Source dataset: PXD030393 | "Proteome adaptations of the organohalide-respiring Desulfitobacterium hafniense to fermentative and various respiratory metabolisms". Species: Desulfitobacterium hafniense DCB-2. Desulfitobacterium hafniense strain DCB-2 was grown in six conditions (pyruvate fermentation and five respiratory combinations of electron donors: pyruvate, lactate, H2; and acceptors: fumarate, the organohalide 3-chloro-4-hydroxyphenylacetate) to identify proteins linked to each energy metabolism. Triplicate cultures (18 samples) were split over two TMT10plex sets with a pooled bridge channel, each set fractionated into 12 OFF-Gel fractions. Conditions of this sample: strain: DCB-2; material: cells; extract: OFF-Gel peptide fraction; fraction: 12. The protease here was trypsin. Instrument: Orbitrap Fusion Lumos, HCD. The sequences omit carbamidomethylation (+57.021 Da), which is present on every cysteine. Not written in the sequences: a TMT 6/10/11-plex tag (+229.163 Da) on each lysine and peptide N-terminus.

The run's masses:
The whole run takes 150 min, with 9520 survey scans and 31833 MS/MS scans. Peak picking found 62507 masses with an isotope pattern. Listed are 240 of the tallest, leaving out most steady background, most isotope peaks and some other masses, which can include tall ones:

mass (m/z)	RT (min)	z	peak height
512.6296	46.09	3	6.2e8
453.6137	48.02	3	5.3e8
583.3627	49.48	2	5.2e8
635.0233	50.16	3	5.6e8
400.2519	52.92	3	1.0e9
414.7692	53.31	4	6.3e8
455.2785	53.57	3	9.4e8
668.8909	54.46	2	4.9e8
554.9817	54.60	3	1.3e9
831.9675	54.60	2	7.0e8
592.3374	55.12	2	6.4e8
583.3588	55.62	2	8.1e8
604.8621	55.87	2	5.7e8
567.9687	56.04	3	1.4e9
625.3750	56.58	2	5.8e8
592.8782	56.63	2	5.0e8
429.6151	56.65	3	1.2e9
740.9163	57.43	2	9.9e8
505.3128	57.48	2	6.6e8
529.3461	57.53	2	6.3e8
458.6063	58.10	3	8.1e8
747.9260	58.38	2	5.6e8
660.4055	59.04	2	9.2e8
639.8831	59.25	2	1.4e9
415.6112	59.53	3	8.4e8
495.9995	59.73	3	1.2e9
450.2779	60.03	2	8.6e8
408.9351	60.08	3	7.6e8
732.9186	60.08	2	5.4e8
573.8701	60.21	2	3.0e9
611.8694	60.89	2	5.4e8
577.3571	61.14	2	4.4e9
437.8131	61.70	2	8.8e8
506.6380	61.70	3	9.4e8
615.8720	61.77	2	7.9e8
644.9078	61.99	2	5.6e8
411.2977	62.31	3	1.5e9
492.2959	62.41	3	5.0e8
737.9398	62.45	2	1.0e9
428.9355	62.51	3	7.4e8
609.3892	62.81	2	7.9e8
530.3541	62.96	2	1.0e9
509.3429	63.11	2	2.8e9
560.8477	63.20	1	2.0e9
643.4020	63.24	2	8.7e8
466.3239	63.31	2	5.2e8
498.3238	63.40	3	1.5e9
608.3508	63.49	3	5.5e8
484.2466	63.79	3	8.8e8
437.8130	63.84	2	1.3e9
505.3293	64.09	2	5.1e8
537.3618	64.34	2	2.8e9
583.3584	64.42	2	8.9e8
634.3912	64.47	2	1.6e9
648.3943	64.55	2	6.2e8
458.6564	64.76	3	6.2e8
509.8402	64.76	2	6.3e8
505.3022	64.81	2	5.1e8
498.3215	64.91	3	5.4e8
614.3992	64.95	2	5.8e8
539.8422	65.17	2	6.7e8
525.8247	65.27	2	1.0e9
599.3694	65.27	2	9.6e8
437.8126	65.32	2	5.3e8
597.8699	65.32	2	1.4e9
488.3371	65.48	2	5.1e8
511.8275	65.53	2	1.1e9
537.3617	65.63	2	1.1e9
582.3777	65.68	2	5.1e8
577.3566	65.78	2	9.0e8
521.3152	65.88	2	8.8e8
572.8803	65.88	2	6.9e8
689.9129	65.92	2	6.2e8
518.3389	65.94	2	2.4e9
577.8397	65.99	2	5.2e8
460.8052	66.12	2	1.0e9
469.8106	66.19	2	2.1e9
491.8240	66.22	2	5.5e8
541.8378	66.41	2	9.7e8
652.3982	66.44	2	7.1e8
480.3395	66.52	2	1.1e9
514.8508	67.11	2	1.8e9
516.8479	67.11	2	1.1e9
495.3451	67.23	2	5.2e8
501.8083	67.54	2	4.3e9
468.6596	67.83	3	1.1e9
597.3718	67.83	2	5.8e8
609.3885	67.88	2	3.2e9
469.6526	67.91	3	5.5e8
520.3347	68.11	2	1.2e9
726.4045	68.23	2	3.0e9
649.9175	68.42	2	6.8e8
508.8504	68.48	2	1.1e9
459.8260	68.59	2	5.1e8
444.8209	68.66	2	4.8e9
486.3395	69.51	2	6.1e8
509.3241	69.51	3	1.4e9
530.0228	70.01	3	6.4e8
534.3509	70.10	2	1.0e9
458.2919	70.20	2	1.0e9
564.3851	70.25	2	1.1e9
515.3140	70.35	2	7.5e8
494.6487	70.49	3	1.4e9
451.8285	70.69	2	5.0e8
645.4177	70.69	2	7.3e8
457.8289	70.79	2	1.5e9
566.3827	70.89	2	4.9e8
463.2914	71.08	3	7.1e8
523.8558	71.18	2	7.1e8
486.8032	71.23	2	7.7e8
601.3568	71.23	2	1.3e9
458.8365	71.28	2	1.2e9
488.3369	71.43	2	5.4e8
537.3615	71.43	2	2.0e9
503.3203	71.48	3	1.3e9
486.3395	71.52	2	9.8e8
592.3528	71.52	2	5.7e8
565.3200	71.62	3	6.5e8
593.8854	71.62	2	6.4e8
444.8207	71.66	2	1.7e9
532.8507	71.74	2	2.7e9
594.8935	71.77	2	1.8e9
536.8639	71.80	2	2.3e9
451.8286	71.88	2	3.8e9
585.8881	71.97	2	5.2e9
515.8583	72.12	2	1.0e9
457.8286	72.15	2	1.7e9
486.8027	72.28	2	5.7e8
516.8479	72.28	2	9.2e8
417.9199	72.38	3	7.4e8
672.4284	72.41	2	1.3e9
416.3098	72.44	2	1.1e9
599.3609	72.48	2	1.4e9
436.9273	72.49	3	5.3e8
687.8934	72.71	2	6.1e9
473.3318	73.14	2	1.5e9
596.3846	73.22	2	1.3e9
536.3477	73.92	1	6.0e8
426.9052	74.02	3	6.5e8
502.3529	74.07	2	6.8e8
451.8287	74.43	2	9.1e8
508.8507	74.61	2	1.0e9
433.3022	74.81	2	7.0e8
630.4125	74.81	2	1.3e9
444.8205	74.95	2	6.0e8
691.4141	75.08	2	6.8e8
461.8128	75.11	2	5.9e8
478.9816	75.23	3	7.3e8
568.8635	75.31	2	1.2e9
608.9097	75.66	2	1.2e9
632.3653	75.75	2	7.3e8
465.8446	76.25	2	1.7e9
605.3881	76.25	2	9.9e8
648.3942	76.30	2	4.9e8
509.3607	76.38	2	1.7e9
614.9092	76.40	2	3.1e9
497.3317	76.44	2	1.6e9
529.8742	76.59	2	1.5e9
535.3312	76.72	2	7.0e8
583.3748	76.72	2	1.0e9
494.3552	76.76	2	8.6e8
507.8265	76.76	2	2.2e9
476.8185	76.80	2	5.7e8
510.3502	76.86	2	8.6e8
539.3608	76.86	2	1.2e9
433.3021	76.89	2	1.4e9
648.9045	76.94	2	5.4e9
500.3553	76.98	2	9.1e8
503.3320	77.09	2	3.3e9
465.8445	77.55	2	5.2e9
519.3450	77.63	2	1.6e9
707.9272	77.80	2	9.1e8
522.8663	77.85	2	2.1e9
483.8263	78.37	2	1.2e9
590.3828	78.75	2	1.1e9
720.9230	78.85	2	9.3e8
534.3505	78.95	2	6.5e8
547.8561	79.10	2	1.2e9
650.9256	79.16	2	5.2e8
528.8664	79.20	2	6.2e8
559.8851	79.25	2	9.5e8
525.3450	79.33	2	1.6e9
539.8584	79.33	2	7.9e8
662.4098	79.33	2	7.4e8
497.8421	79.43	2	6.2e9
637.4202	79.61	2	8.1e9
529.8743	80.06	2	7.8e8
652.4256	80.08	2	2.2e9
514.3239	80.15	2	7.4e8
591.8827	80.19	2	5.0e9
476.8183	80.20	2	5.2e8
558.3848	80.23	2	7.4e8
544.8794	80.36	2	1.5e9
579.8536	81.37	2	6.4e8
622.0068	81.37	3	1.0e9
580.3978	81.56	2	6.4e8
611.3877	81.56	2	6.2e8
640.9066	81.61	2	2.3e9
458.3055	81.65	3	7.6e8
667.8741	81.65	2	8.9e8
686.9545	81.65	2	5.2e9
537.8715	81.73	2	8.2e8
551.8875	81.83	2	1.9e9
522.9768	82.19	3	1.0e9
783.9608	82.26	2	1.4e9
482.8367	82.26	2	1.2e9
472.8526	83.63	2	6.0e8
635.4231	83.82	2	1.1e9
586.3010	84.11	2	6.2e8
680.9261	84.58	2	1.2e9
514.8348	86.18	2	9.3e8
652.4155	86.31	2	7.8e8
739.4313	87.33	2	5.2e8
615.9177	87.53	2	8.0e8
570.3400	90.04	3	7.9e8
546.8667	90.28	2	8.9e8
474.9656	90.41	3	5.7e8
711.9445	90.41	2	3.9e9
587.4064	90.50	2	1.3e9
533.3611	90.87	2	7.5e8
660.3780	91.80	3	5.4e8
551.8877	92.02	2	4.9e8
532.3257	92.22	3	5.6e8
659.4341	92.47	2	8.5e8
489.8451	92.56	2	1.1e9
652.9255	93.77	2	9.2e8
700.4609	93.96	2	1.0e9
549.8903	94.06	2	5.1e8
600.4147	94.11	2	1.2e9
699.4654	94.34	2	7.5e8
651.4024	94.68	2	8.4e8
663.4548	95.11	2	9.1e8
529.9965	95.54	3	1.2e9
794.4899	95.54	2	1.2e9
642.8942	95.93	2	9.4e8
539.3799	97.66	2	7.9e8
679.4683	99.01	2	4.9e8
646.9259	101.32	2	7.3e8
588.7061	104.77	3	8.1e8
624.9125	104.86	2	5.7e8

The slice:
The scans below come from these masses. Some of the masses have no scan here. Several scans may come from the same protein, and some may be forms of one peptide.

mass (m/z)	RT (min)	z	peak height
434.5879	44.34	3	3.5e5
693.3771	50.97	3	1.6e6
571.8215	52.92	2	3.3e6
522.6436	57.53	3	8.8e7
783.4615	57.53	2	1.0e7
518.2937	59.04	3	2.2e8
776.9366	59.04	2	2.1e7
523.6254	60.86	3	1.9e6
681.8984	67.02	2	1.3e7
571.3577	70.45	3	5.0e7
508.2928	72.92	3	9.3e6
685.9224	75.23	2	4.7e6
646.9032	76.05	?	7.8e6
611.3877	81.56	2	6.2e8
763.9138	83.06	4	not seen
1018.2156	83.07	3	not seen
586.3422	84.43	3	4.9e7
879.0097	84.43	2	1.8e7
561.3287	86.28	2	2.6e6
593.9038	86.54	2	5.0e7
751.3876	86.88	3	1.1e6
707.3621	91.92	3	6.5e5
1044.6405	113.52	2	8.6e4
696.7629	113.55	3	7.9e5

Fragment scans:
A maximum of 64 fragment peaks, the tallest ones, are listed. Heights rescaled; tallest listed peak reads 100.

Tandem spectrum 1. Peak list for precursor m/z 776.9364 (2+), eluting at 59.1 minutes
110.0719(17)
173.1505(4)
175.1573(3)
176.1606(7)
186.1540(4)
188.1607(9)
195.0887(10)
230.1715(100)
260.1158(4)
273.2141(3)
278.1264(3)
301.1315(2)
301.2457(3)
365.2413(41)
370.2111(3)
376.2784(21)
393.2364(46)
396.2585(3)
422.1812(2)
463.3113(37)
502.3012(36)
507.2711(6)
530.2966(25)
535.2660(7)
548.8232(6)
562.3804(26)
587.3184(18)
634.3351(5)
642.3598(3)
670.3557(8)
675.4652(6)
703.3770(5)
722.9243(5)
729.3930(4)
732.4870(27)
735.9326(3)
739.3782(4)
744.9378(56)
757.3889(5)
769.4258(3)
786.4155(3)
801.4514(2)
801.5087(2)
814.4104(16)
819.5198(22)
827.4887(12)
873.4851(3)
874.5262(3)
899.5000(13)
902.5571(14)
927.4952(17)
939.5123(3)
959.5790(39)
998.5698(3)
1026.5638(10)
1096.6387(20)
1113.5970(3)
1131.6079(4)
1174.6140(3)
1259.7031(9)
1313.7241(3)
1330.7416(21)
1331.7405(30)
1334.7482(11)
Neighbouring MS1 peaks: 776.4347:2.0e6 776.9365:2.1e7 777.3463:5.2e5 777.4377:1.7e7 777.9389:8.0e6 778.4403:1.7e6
Sequence: YHGM[Oxidation]SGIVSK
Confidence: 0.99
From: tryptophan synthase (Dhaf_0861, B8FX38)
Peak identities: 230.1715 cleaved tag, 744.9378 parent-CH4SO++, 393.2364 b1, 365.2413 a1, 959.5790 y8-CH4SO, 463.3113 y2, 502.3012 a2, 732.4870 y5, 562.3804 y3, 530.2966 b2, 819.5198 y6, 376.2784 y1, 1096.6387 y9-CH4SO, 587.3184 b3, 110.0719 imm H, 927.4952 b7-CH4SO, 814.4104 b6-CH4SO, 902.5571 y7-CH4SO, 1026.5638 b8-CH4SO, 670.3557 b4-CH4SO, 675.4652 y4, 757.3889 b5-CH4SO, 1113.5970 b9-CH4SO, 801.5087 y6-H2O

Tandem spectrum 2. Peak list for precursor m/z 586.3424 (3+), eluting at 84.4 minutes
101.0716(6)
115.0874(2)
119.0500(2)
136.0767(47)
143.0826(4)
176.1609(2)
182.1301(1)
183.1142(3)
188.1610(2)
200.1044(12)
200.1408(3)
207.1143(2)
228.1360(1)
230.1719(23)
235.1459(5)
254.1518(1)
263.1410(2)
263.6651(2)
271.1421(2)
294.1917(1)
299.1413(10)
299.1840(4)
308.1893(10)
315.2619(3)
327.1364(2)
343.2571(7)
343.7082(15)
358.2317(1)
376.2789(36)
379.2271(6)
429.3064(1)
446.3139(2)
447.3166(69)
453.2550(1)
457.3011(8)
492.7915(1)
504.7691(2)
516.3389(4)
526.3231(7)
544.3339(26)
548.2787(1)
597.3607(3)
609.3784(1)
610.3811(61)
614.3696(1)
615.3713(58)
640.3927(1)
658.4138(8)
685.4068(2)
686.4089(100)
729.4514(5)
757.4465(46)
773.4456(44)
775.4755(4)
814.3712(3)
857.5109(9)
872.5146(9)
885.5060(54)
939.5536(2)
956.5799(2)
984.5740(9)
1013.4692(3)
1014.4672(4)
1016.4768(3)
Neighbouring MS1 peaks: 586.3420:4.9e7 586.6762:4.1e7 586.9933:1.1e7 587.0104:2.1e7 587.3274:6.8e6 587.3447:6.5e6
Sequence: LNSAAAQVYYAK
Confidence: 0.99
From: tryptophan synthase (Dhaf_0861, B8FX38)
Peak identities: 686.4089 b5, 447.3166 y2, 610.3811 y3, 615.3713 b4, 885.5060 b7, 136.0767 imm Y, 757.4465 b6, 773.4456 y4, 376.2789 y1, 544.3339 b3, 230.1719 cleaved tag, 200.1044 internal AQ, 299.1413 internal YY-CO, 857.5109 a7, 872.5146 y5, 984.5740 b8, 457.3011 b2, 658.4138 a5, 526.3231 b3-H2O, 343.2571 b1, 101.0716 imm Q, 729.4514 a6, 235.1459 internal VY-CO, 516.3389 a3, 143.0826 internal AA, 597.3607 b4-H2O, 200.1408 internal QV-CO, 315.2619 a1, 271.1421 internal AAQ, 327.1364 internal YY, 263.1410 internal VY, 956.5799 a8, 115.0874 internal AA-CO, 429.3064 a2, 228.1360 internal QV

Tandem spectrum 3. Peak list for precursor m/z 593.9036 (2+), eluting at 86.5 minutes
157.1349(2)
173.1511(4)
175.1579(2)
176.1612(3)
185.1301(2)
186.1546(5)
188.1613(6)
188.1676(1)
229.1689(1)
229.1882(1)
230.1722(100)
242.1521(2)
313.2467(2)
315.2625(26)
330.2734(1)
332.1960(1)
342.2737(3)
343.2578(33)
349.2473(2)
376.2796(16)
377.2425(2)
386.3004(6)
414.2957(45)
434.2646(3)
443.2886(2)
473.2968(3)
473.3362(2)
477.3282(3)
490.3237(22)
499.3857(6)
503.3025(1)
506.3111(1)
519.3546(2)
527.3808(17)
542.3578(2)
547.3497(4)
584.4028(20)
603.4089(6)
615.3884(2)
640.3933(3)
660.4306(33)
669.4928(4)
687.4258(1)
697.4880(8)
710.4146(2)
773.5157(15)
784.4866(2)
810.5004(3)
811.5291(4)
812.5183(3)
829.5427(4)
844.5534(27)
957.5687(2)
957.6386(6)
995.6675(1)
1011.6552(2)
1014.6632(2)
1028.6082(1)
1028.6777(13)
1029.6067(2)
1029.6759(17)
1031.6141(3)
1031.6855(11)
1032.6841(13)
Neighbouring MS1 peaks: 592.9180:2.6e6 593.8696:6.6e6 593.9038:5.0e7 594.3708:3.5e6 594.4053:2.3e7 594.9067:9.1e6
Sequence: IAIGINK
Confidence: 0.99
From: Flavin reductase domain protein FMN-binding (Dhaf_2394, B8FTI9)
Peak identities: 230.1722 cleaved tag, 414.2957 b2, 343.2578 b1, 660.4306 y4, 844.5534 y6, 315.2625 a1, 490.3237 y2, 584.4028 b4, 527.3808 b3, 376.2796 y1, 773.5157 y5, 697.4880 b5, 603.4089 y3, 386.3004 a2, 499.3857 a3, 811.5291 b6, 669.4928 a5, 473.2968 y2-NH3, 242.1521 internal AIG, 157.1349 internal AI-CO, 185.1301 internal AI

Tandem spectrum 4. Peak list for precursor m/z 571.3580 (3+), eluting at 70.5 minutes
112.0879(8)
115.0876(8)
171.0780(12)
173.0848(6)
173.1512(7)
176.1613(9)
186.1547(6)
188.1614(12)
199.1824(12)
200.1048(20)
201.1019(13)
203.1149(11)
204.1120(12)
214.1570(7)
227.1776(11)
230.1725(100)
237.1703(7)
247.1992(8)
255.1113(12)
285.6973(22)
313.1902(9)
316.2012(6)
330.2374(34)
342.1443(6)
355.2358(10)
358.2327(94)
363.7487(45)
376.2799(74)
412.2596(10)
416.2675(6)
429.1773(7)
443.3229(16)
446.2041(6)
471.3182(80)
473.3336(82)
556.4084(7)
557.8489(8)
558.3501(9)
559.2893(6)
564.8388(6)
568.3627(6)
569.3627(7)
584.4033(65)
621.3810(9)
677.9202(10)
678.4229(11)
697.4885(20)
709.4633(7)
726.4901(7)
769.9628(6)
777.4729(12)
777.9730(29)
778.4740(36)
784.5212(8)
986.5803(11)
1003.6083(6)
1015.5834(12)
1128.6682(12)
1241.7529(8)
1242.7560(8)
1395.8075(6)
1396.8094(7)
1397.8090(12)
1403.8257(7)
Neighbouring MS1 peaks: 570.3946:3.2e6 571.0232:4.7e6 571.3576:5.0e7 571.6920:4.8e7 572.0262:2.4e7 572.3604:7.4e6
Sequence: QIIISSDRPPK
Confidence: 0.99
From: Chromosomal replication initiator protein DnaA (dnaA, B8FXW6)
Peak identities: 230.1725 cleaved tag, 358.2327 b1, 473.3336 y2, 471.3182 b2, 376.2799 y1, 584.4033 b3, 363.7487 y4++, 330.2374 a1, 285.6973 y3++, 697.4885 b4, 443.3229 a2, 1128.6682 y8, 1015.5834 y7, 199.1824 internal II-CO, 986.5803 b7, 678.4229 y10++ 13C, 227.1776 internal II, 412.2596 y5-H2O++, 355.2358 y4-NH3++, 677.9202 y10++, 621.3810 y9++, 112.0879 imm R-NH3, 1242.7560 y9 13C, 784.5212 b5, 1241.7529 y9, 237.1703 y2++, 709.4633 y4-NH3, 726.4901 y4, 556.4084 a3, 564.8388 y8++, 446.2041 internal SSDR

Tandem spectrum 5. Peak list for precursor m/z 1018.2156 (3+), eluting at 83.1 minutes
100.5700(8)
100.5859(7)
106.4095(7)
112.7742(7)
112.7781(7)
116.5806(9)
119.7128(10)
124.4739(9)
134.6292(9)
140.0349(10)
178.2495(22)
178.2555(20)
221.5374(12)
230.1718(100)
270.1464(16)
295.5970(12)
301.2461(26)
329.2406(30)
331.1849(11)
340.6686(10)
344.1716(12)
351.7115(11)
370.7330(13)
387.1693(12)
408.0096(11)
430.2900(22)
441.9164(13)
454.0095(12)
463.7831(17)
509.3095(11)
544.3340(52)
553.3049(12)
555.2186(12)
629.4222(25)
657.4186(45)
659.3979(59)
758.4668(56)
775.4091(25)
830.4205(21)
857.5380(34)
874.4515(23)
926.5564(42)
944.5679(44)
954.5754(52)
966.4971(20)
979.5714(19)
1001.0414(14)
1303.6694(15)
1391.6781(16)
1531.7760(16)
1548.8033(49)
Sequence: VTNLTVSIM[Oxidation]TAQPNGSTYNRPGEK
Confidence: 0.90
From: FlgN family protein (Dhaf_4196, B8FTW1)
Peak identities: 230.1718 cleaved tag, 659.3979 y4, 758.4668 b5, 544.3340 b3, 1548.8033 y12, 657.4186 b4, 944.5679 b7, 926.5564 b7-H2O, 857.5380 b6, 329.2406 b1, 301.2461 a1, 629.4222 a4, 874.4515 y14++, 430.2900 b2, 830.4205 y13-NH3++, 1531.7760 y12-NH3, 1303.6694 y22-NH3++

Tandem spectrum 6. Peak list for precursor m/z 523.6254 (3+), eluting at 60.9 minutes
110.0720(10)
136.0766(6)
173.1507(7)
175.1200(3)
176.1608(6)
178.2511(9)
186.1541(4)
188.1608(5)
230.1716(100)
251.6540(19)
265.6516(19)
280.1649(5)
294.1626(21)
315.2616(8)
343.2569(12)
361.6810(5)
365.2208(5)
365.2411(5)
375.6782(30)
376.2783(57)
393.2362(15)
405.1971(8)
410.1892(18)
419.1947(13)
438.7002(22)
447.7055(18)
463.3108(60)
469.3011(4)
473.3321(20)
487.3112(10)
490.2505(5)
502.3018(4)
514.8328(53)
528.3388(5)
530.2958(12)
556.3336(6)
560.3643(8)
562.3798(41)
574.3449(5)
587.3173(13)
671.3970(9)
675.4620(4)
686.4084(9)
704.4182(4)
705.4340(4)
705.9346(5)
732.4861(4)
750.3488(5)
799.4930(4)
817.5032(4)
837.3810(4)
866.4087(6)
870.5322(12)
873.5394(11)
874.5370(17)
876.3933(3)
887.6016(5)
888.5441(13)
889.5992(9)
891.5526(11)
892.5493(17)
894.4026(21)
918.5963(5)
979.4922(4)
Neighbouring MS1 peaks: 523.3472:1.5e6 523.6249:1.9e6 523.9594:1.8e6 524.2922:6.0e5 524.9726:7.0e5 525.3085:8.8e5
Compared with scan 1, this peptide measures about 16.00 Da heavier. Recurring here: scan 1's b1, b2, b3, y1, y2, y3, y4 and y5.
Sequence: YHGM[Dioxidation]SGIVSK
Confidence: 0.90
From: tryptophan synthase (Dhaf_0861, B8FX38)
Peak identities: 230.1716 cleaved tag, 463.3108 y2, 376.2783 y1, 562.3798 y3, 375.6782 b4++, 438.7002 b6-H2O++, 294.1626 b3++, 894.4026 b6, 265.6516 b2++, 410.1892 b5-H2O++, 447.7055 b6++, 393.2362 b1, 587.3173 b3, 419.1947 b5++, 530.2958 b2, 110.0720 imm H, 866.4087 a6, 136.0766 imm Y, 365.2411 a1, 750.3488 b4, 502.3018 a2, 732.4861 y5, 837.3810 b5, 675.4620 y4, 876.3933 b6-H2O

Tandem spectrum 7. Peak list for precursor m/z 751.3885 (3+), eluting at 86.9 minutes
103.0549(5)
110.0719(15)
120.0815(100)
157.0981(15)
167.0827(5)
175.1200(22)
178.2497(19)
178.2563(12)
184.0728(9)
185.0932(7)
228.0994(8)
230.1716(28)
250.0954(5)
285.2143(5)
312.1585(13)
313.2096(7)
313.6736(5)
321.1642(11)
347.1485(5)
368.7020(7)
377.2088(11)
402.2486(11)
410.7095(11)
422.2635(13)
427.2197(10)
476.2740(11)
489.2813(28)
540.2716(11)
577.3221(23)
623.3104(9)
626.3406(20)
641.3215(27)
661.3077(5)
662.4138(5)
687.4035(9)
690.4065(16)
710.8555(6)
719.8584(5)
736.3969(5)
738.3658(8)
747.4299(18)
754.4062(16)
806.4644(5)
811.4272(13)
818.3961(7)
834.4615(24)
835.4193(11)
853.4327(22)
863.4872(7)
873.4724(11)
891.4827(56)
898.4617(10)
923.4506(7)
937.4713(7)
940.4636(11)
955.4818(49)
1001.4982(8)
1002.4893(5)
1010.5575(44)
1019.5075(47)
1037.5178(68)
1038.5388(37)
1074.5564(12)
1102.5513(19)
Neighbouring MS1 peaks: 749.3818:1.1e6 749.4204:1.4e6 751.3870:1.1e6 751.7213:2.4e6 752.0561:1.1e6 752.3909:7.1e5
Sequence: M[Oxidation]YTLGSGFIPSP[Oxidation]NHSGGLR
Confidence: 0.70
From: tryptophan synthase (Dhaf_0861, B8FX38), if the peptide is right
Peak identities: 120.0815 imm F, 1037.5178 y10, 891.4827 b7-CH4SO, 955.4818 b7, 1019.5075 y10-H2O, 489.2813 y5, 230.1716 cleaved tag, 641.3215 b3, 834.4615 b6-CH4SO, 577.3221 b3-CH4SO, 853.4327 y8, 175.1200 y1, 626.3406 y6, 1102.5513 b8, 747.4299 b5-CH4SO, 754.4062 b4, 690.4065 b4-CH4SO, 110.0719 imm H, 157.0981 internal PS-CO, 811.4272 b5, 1074.5564 a8, 377.2088 b1, 476.2740 b2-CH4SO, 402.2486 y4, 540.2716 b2, 940.4636 y9, 835.4193 y8-H2O, 427.2197 y8++, 898.4617 b6, 623.3104 b3-H2O, 228.0994 internal P[Oxidation]N, 937.4713 b7-H2O, 185.0932 internal PS, 167.0827 internal PS-H2O, 313.6736 y6++, 736.3969 b4-H2O

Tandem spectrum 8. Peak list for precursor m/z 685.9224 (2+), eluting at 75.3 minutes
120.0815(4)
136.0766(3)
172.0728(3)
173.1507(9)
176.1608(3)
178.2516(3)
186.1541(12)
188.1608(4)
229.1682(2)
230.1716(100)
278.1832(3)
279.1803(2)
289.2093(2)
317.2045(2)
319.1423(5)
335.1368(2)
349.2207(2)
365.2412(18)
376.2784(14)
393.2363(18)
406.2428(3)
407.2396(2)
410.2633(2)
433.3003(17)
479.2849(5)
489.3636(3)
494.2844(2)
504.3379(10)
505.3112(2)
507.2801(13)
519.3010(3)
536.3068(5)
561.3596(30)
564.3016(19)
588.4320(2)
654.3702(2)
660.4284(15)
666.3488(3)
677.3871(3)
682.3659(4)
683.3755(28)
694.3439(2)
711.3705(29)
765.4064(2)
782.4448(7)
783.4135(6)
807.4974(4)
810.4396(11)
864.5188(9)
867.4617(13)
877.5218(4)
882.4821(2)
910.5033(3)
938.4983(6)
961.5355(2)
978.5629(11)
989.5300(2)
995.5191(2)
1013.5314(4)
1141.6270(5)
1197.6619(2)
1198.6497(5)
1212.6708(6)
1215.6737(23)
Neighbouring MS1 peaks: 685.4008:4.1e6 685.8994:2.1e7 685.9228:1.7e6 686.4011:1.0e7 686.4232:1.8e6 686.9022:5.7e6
Sequence: STTYTVLK
Confidence: 0.90
From: Transcriptional repressor, CopY family (Dhaf_2098, B8FRZ6)
Peak identities: 230.1716 cleaved tag, 376.2784 y1, 783.4135 b5, 682.3659 b4, 489.3636 y2, 136.0766 imm Y, 519.3010 b3, 317.2045 b1, 882.4821 b6, 765.4064 b5-H2O, 588.4320 y3, 654.3702 a4, 289.2093 a1

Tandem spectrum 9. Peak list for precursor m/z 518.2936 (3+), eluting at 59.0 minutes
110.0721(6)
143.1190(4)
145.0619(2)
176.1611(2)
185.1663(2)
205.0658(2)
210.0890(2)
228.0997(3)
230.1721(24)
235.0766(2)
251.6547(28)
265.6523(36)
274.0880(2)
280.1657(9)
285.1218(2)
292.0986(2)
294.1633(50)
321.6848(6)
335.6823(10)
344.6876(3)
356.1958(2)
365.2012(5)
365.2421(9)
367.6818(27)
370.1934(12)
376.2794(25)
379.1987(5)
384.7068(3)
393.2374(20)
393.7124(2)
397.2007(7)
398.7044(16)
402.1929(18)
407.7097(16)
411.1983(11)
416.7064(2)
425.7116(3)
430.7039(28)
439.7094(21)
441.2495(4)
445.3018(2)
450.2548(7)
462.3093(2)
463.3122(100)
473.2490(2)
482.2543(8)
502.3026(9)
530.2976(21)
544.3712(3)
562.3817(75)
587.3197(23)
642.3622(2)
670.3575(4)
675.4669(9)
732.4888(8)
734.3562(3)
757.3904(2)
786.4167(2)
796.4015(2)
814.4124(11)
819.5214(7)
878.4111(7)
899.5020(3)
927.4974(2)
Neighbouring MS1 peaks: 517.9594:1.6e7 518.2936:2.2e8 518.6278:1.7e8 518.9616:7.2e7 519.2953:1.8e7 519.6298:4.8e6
Same neutral mass as scan 1, at another charge and at about the same time. Shared peaks include scan 1's b2, b3, y1, y2, y3, y4, y5 and y6.
Sequence: YHGM[Oxidation]SGIVSK
Confidence: 0.99
From: tryptophan synthase (Dhaf_0861, B8FX38)
Peak identities: 463.3122 y2, 562.3817 y3, 294.1633 b3++, 265.6523 b2++, 430.7039 b6-H2O++, 367.6818 b4++, 376.2794 y1, 230.1721 cleaved tag, 587.3197 b3, 439.7094 b6++, 530.2976 b2, 393.2374 b1, 402.1929 b5-H2O++, 411.1983 b5++, 814.4124 b6-CH4SO, 365.2421 a1, 502.3026 a2, 675.4669 y4, 732.4888 y5, 878.4111 b6, 819.5214 y6, 110.0721 imm H, 670.3575 b4-CH4SO, 544.3712 y3-H2O, 734.3562 b4, 292.0986 internal GM[Oxidation]S, 205.0658 internal GM[Oxidation], 757.3904 b5-CH4SO, 927.4974 b7-CH4SO, 235.0766 internal M[Oxidation]S, 445.3018 y2-H2O, 274.0880 internal GM[Oxidation]S-H2O, 145.0619 internal SG

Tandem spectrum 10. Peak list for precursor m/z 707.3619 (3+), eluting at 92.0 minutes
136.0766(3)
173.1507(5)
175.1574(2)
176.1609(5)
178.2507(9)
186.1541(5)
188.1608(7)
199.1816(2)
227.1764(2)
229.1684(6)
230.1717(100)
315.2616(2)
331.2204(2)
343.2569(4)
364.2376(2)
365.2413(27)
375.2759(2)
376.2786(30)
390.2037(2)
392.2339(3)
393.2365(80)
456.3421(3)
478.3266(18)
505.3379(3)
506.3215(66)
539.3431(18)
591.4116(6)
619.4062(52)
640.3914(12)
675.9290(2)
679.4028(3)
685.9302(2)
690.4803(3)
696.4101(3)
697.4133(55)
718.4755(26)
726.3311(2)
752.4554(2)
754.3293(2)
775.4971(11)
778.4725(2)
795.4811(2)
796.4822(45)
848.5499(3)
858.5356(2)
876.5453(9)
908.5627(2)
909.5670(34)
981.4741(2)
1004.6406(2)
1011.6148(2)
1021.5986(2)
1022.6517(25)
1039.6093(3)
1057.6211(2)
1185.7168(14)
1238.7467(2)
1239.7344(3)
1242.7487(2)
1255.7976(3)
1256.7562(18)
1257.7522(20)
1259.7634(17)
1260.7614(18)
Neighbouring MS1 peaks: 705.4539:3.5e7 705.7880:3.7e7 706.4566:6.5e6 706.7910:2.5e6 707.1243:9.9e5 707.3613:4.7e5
Sequence: not identified
Part of the spectrum fits: YIIVGTYK [z=2] - 376.2786 y1, 506.3215 b2, 539.3431 y2, 619.4062 b3, 640.3914 y3, 697.4133 y4, 775.4971 b5, 796.4822 y5, 876.5453 b6, 909.5670 y6, 1022.6517 y7, 1039.6093 b7

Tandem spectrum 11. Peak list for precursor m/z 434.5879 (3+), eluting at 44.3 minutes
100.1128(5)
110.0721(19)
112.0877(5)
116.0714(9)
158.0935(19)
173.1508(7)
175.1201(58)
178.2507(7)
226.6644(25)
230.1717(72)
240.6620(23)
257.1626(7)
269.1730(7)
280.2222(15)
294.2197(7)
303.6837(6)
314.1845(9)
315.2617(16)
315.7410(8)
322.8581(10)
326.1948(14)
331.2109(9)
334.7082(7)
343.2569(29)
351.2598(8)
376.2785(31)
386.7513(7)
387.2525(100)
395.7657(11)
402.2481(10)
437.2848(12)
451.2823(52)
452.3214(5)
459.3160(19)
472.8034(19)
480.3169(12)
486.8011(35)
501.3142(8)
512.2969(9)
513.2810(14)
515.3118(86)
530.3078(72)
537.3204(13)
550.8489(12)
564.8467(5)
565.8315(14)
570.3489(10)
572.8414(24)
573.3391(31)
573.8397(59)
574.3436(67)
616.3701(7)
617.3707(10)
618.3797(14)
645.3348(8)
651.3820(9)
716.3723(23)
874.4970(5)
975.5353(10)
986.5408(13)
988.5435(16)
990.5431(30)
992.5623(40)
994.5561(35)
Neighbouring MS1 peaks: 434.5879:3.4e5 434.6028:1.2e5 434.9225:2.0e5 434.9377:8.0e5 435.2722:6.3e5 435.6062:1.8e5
Sequence: IHGNQM[Oxidation]K
Confidence: 0.45
From: Smf/DprA SLOG domain-containing protein (Dhaf_0674, B8FVV3), if the peptide is right
Peak identities: 230.1717 cleaved tag, 376.2785 y1, 343.2569 b1, 240.6620 b2++, 110.0721 imm H, 459.3160 y2-CH4SO, 315.2617 a1, 326.1948 b4++, 480.3169 b2, 651.3820 b4, 269.1730 b3++, 452.3214 a2

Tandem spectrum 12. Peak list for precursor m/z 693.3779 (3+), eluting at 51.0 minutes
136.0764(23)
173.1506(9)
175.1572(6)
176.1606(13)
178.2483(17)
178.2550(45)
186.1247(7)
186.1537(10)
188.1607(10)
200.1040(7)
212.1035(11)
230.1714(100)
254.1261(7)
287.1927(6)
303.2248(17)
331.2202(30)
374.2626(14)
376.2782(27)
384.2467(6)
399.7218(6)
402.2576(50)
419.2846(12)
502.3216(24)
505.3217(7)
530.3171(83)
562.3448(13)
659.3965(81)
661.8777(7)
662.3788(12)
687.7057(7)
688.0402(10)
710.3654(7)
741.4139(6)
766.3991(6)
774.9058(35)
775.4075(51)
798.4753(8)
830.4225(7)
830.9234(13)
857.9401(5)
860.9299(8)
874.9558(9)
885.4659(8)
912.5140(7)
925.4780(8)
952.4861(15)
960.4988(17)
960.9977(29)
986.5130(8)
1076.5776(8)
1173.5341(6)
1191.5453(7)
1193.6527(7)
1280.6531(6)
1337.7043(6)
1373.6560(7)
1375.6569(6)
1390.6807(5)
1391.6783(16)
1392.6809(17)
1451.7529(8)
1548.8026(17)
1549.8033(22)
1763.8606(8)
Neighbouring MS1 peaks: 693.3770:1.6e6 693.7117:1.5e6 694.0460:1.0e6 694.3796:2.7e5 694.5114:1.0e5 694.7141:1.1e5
Sequence: TAQPNGSTYNRPGEK
Confidence: 0.99
From: FlgN family protein (Dhaf_4196, B8FTW1)
Peak identities: 230.1714 cleaved tag, 530.3171 b3, 659.3965 y4, 775.4075 y12++ 13C, 402.2576 b2, 774.9058 y12++, 331.2202 b1, 376.2782 y1, 502.3216 a3, 136.0764 imm Y, 1549.8033 y12 13C, 1548.8026 y12, 303.2248 a1, 374.2626 a2, 562.3448 y3, 830.9234 y13-NH3++ 13C, 212.1035 internal PN, 688.0402 parent-NH3+++ 13C, 798.4753 y5-NH3, 986.5130 b8, 885.4659 b7, 1451.7529 y11, 687.7057 parent-NH3+++, 505.3217 y2, 1193.6527 y8, 200.1040 internal AQ, 830.4225 y13-NH3++, 912.5140 y6-NH3, 710.3654 b11++, 766.3991 y12-NH3++, 384.2467 b2-H2O, 741.4139 b5, 1337.7043 y10

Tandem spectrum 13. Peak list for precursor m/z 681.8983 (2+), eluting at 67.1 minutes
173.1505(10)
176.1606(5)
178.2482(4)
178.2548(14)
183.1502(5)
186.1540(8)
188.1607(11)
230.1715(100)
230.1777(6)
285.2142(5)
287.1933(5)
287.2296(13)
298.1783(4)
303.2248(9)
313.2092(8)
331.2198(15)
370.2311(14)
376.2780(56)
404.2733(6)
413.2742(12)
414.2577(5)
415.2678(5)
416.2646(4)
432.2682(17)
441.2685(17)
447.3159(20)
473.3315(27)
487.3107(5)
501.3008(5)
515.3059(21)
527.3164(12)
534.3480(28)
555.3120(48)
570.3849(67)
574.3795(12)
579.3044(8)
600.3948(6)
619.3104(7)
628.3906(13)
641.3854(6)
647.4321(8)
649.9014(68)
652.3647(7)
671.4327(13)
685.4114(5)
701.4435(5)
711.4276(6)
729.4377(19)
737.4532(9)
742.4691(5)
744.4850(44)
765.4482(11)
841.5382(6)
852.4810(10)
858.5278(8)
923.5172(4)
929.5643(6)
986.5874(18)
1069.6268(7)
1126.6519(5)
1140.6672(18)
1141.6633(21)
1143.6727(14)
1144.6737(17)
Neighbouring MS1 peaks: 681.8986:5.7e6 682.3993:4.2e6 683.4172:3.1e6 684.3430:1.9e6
Sequence: M[Oxidation]GANPLSAK
Confidence: 0.99
From: Smf/DprA SLOG domain-containing protein (Dhaf_0674, B8FVV3)
Peak identities: 230.1715 cleaved tag, 649.9014 parent-CH4SO++, 376.2780 y1, 555.3120 b4-CH4SO, 744.4850 y5, 534.3480 y3, 447.3159 y2, 986.5874 y8, 441.2685 b3-CH4SO, 370.2311 b2-CH4SO, 765.4482 b6-CH4SO, 852.4810 b7-CH4SO, 647.4321 y4, 858.5278 y6, 652.3647 b5-CH4SO, 619.3104 b4, 929.5643 y7, 923.5172 b8-CH4SO

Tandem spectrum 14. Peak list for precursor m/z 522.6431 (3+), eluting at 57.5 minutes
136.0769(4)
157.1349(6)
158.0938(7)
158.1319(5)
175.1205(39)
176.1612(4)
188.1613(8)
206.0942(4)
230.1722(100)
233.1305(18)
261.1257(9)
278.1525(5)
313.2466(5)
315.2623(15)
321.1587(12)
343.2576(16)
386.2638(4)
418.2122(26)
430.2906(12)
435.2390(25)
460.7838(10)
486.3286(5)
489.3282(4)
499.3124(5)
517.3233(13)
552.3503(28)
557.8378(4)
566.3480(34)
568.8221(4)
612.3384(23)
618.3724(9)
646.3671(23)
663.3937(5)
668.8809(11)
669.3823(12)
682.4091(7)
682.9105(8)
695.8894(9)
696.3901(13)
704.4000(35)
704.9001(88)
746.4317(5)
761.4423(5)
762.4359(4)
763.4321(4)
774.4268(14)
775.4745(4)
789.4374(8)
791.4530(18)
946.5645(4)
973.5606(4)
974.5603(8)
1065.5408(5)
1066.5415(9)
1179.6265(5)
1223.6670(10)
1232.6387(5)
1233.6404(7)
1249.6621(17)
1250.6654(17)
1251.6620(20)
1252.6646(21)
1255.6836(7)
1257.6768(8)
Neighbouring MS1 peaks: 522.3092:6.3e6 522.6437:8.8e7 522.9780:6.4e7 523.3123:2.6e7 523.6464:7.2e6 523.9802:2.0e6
Sequence: ISSEQKPYR
Confidence: 0.99
From: tryptophan synthase (Dhaf_0861, B8FX38)
Peak identities: 230.1722 cleaved tag, 175.1205 y1, 566.3480 b6++, 418.2122 y3-NH3, 435.2390 y3, 612.3384 y8++, 646.3671 b4, 343.2576 b1, 315.2623 a1, 774.4268 b5, 517.3233 b3, 430.2906 b2, 321.1587 y2-NH3, 1223.6670 y8, 460.7838 y5++, 618.3724 a4, 158.0938 y1-NH3, 499.3124 b3-H2O, 746.4317 a5, 489.3282 a3, 568.8221 y7++, 136.0769 imm Y, 775.4745 y4-NH3, 557.8378 b6-NH3++

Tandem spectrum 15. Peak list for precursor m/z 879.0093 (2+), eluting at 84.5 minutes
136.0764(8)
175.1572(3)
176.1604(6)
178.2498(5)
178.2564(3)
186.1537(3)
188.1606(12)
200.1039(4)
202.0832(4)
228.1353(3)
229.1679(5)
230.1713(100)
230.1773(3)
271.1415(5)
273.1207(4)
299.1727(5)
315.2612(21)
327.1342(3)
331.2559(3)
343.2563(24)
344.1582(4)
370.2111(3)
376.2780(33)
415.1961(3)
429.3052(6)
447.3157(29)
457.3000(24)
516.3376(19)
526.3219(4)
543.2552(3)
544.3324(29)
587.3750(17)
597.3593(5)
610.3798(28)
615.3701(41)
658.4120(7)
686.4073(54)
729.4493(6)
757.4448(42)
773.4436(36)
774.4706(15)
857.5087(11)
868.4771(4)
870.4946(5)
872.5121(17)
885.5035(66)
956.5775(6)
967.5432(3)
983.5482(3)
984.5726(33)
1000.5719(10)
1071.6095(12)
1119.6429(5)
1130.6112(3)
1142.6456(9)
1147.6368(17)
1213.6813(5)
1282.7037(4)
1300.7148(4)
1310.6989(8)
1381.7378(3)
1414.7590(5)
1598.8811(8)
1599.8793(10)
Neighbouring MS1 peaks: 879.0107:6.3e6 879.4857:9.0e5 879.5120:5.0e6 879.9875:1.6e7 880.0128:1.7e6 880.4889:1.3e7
Same neutral mass as scan 2, in a different charge state and at about the same time. The peaks in common include that scan's b6, b7, b8, y1, y2, y3, y4 and y5.
Sequence: LNSAAAQVYYAK
Confidence: 0.99
From: tryptophan synthase (Dhaf_0861, B8FX38)
Peak identities: 230.1713 cleaved tag, 885.5035 b7, 686.4073 b5, 757.4448 b6, 615.3701 b4, 773.4436 y4, 376.2780 y1, 984.5726 b8, 544.3324 b3, 447.3157 y2, 610.3798 y3, 343.2563 b1, 457.3000 b2, 315.2612 a1, 516.3376 a3, 1147.6368 b9, 872.5121 y5, 587.3750 a4, 1071.6095 y7, 857.5087 a7, 1000.5719 y6, 1142.6456 y8, 136.0764 imm Y, 1310.6989 b10, 658.4120 a5, 729.4493 a6, 429.3052 a2, 956.5775 a8, 1414.7590 y11, 1213.6813 y9, 1119.6429 a9, 870.4946 parent-NH3++, 597.3593 b4-H2O, 271.1415 internal AAQ, 299.1727 internal AQV, 868.4771 b7-NH3, 1300.7148 y10, 344.1582 internal NSAA, 200.1039 internal AQ, 1282.7037 y10-H2O, 526.3219 b3-H2O, 202.0832 internal NS, 273.1207 internal NSA, 983.5482 y6-NH3, 1381.7378 b11, 370.2111 internal AAQV, 327.1342 internal YY, 228.1353 internal QV, 967.5432 b8-NH3, 1130.6112 b9-NH3

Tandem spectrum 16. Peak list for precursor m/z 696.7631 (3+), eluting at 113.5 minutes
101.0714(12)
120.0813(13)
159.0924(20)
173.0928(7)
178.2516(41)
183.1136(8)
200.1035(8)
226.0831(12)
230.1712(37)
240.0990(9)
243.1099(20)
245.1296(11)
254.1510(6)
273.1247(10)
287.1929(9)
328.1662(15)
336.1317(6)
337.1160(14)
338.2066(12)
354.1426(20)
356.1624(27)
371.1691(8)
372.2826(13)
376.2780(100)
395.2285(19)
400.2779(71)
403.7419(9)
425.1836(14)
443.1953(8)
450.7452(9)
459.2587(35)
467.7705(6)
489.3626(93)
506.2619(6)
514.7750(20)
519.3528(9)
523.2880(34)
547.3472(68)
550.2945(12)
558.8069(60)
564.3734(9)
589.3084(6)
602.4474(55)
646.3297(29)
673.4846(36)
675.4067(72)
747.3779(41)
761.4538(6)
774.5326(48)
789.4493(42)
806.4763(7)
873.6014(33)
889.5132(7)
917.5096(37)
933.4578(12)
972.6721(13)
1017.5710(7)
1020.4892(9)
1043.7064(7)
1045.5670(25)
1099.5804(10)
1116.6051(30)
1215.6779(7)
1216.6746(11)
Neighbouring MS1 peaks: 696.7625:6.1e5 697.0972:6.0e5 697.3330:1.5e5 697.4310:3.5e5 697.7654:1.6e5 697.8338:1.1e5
Sequence: GIFQNQQAVVTALIK
Confidence: 0.99
From: Transcriptional repressor, CopY family (Dhaf_2098, B8FRZ6)
Peak identities: 376.2780 y1, 489.3626 y2, 675.4067 b4, 400.2779 b2, 547.3472 b3, 602.4474 y3, 774.5326 y5, 789.4493 b5, 230.1712 cleaved tag, 917.5096 b6, 673.4846 y4, 873.6014 y6, 1116.6051 b8, 1045.5670 b7, 243.1099 internal QN, 328.1662 internal QQA, 972.6721 y7, 120.0813 imm F, 372.2826 a2, 101.0714 imm Q, 1099.5804 b8-NH3, 287.1929 b1, 519.3528 a3, 200.1035 internal QA, 371.1691 internal QNQ, 889.5132 a6, 1215.6779 b9, 1017.5710 a7, 173.0928 internal TA, 1043.7064 y8, 761.4538 a5

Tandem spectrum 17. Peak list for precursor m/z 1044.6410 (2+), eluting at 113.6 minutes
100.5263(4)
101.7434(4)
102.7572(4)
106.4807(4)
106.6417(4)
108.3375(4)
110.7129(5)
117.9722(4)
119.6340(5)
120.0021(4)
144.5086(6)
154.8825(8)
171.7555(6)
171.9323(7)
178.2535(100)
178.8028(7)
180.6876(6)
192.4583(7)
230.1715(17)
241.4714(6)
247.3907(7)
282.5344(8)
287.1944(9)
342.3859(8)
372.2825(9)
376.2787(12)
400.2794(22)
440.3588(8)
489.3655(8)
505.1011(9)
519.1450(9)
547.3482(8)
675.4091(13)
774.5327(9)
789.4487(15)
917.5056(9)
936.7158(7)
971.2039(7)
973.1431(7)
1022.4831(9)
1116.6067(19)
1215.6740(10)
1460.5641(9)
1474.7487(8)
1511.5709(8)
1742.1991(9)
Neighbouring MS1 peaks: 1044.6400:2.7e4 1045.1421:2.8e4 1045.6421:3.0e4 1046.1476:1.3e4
Same neutral mass as scan 16, at another charge and at about the same time. Shared peaks include scan 16's b4, b5, b6, b8, b9, y1, y2 and y5.
Sequence: GIFQNQQAVVTALIK
Confidence: 0.99
From: Transcriptional repressor, CopY family (Dhaf_2098, B8FRZ6)
Peak identities: 400.2794 b2, 1116.6067 b8, 230.1715 cleaved tag, 789.4487 b5, 675.4091 b4, 376.2787 y1, 1215.6740 b9, 917.5056 b6, 774.5327 y5, 287.1944 b1, 372.2825 a2, 489.3655 y2, 547.3482 b3

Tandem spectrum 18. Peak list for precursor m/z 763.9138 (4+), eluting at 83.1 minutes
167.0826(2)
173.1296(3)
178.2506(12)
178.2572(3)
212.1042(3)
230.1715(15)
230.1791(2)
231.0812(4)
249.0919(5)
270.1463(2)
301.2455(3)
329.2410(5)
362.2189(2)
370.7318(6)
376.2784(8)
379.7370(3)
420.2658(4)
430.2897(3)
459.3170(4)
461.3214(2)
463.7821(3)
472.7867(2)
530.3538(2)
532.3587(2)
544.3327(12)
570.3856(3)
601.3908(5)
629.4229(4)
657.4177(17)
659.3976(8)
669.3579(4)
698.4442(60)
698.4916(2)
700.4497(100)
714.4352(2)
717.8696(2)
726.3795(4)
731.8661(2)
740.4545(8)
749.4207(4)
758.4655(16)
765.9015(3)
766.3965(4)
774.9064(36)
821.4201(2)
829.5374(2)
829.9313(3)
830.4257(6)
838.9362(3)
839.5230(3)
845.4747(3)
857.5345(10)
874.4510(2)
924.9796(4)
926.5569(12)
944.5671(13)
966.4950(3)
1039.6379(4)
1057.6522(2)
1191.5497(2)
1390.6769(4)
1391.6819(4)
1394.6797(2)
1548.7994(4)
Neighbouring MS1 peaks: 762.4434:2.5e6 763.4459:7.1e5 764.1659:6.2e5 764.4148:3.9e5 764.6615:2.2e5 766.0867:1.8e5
Same neutral mass as scan 5, in a different charge state and at about the same time. The peaks in common include that scan's b3, b4, b5, b6, b7, y4, y12 and y14++.
Sequence: VTNLTVSIM[Oxidation]TAQPNGSTYNRPGEK
Confidence: 0.99
From: FlgN family protein (Dhaf_4196, B8FTW1)
Peak identities: 774.9064 y12++, 657.4177 b4, 758.4655 b5, 230.1715 cleaved tag, 944.5671 b7, 544.3327 b3, 926.5569 b7-H2O, 857.5345 b6, 659.3976 y4, 376.2784 y1, 740.4545 b5-H2O, 830.4257 y13-NH3++, 329.2410 b1, 249.0919 internal M[Oxidation]T, 766.3965 y12-NH3++, 669.3579 y10++, 726.3795 y11++, 231.0812 internal M[Oxidation]T-H2O, 1039.6379 b8-H2O, 924.9796 y15++, 629.4229 a4, 1548.7994 y12, 301.2455 a1, 839.5230 b6-H2O, 829.9313 y13-H2O++, 430.2897 b2, 838.9362 y13++, 212.1042 internal PN, 765.9015 y12-H2O++, 717.8696 y11-NH3++, 829.5374 a6, 874.4510 y14++, 1057.6522 b8

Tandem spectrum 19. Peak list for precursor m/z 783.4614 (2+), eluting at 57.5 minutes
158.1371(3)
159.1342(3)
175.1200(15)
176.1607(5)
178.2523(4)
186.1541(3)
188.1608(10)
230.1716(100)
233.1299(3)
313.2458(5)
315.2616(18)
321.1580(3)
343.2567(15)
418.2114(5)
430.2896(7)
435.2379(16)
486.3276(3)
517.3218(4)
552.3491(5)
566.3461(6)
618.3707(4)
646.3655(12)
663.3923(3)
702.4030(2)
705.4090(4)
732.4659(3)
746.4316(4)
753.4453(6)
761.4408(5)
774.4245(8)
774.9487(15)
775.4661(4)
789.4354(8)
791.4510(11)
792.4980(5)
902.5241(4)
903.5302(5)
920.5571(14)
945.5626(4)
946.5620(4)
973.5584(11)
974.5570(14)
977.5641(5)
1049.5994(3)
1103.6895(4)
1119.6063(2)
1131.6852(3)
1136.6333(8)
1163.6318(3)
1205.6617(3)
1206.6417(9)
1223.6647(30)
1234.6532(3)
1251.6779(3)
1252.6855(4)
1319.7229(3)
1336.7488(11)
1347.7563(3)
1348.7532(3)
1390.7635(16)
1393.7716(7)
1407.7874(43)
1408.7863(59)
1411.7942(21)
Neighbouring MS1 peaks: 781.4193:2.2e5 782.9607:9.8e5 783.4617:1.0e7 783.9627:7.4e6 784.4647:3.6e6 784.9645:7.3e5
Same neutral mass as scan 14, in a different charge state and at about the same time. Shared peaks include scan 14's b2, b3, b4, b5, b6++, y1, y3 and y8.
Sequence: ISSEQKPYR
Confidence: 0.99
From: tryptophan synthase (Dhaf_0861, B8FX38)
Peak identities: 230.1716 cleaved tag, 1223.6647 y8, 315.2616 a1, 435.2379 y3, 774.9487 parent-NH3++, 175.1200 y1, 343.2567 b1, 920.5571 y5, 646.3655 b4, 1206.6417 y8-NH3, 774.4245 b5, 1136.6333 y7, 430.2896 b2, 566.3461 b6++, 792.4980 y4, 903.5302 y5-NH3, 418.2114 y3-NH3, 618.3707 a4, 517.3218 b3, 746.4316 a5, 775.4661 y4-NH3, 1103.6895 a6, 1049.5994 y6, 1131.6852 b6, 1205.6617 y8-H2O, 321.1580 y2-NH3, 1119.6063 y7-NH3, 702.4030 internal SEQK

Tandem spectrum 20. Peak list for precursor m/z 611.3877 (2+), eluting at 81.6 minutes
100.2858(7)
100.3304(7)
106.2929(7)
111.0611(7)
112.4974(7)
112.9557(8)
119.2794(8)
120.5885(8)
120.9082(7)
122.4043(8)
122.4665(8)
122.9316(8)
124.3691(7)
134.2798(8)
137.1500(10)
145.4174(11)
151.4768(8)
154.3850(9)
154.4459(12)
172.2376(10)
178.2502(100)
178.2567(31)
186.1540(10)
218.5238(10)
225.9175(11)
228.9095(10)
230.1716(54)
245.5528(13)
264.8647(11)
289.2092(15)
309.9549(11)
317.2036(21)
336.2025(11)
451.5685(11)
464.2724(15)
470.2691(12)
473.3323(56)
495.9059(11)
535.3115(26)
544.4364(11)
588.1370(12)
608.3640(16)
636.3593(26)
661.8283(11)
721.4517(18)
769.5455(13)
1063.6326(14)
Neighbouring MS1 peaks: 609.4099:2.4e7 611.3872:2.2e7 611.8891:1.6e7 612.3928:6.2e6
Sequence: SFATLPK
Confidence: 0.95
From: tryptophan synthase (Dhaf_0861, B8FX38)
Peak identities: 473.3323 y2, 230.1716 cleaved tag, 535.3115 b3, 636.3593 b4, 317.2036 b1, 608.3640 a4, 289.2092 a1, 464.2724 b2

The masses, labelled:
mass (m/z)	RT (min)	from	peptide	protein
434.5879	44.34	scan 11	IHGNQM[Oxidation]K (only a guess)	Smf/DprA SLOG domain-containing protein (B8FVV3), if the peptide is right
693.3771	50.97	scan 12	TAQPNGSTYNRPGEK	FlgN family protein (B8FTW1)
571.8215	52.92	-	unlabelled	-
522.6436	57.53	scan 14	ISSEQKPYR	tryptophan synthase (B8FX38)
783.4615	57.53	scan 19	ISSEQKPYR	tryptophan synthase (B8FX38)
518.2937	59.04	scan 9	YHGM[Oxidation]SGIVSK	tryptophan synthase (B8FX38)
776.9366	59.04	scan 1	YHGM[Oxidation]SGIVSK	tryptophan synthase (B8FX38)
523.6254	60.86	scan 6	YHGM[Dioxidation]SGIVSK	tryptophan synthase (B8FX38)
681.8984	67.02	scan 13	M[Oxidation]GANPLSAK	Smf/DprA SLOG domain-containing protein (B8FVV3)
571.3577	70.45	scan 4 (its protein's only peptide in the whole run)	QIIISSDRPPK	dnaA (rests on one peptide)
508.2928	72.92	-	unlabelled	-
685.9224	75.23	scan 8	STTYTVLK	Transcriptional repressor, CopY family (B8FRZ6)
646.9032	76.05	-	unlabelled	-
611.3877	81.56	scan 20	SFATLPK	tryptophan synthase (B8FX38)
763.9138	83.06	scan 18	VTNLTVSIM[Oxidation]TAQPNGSTYNRPGEK	FlgN family protein (B8FTW1)
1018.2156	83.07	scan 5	VTNLTVSIM[Oxidation]TAQPNGSTYNRPGEK	FlgN family protein (B8FTW1)
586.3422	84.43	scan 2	LNSAAAQVYYAK	tryptophan synthase (B8FX38)
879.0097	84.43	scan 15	LNSAAAQVYYAK	tryptophan synthase (B8FX38)
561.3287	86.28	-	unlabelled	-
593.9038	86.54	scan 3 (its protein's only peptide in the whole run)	IAIGINK	Flavin reductase domain protein FMN-binding (B8FTI9) (rests on one peptide)
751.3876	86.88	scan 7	M[Oxidation]YTLGSGFIPSP[Oxidation]NHSGGLR (uncertain)	tryptophan synthase (B8FX38), if the peptide is right
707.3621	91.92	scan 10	unlabelled	-
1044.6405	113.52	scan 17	GIFQNQQAVVTALIK	Transcriptional repressor, CopY family (B8FRZ6)
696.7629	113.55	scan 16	GIFQNQQAVVTALIK	Transcriptional repressor, CopY family (B8FRZ6)

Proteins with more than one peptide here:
- Scans 1, 2, 6, 9, 14, 15, 19 and 20: 4 peptides of tryptophan synthase (Dhaf_0861, B8FX38). These scans cover residues 116-127, 165-173, 343-352 and 447-453 of its 455 residues. Scan 7 may belong here too.
- Scans 5, 12 and 18: 2 peptides of FlgN family protein (Dhaf_4196, B8FTW1). These scans cover residues 122-145 of its 159 residues.
- Scans 8, 16 and 17: 2 peptides of Transcriptional repressor, CopY family (Dhaf_2098, B8FRZ6). These scans cover residues 41-48 and 54-68 of its 120 residues.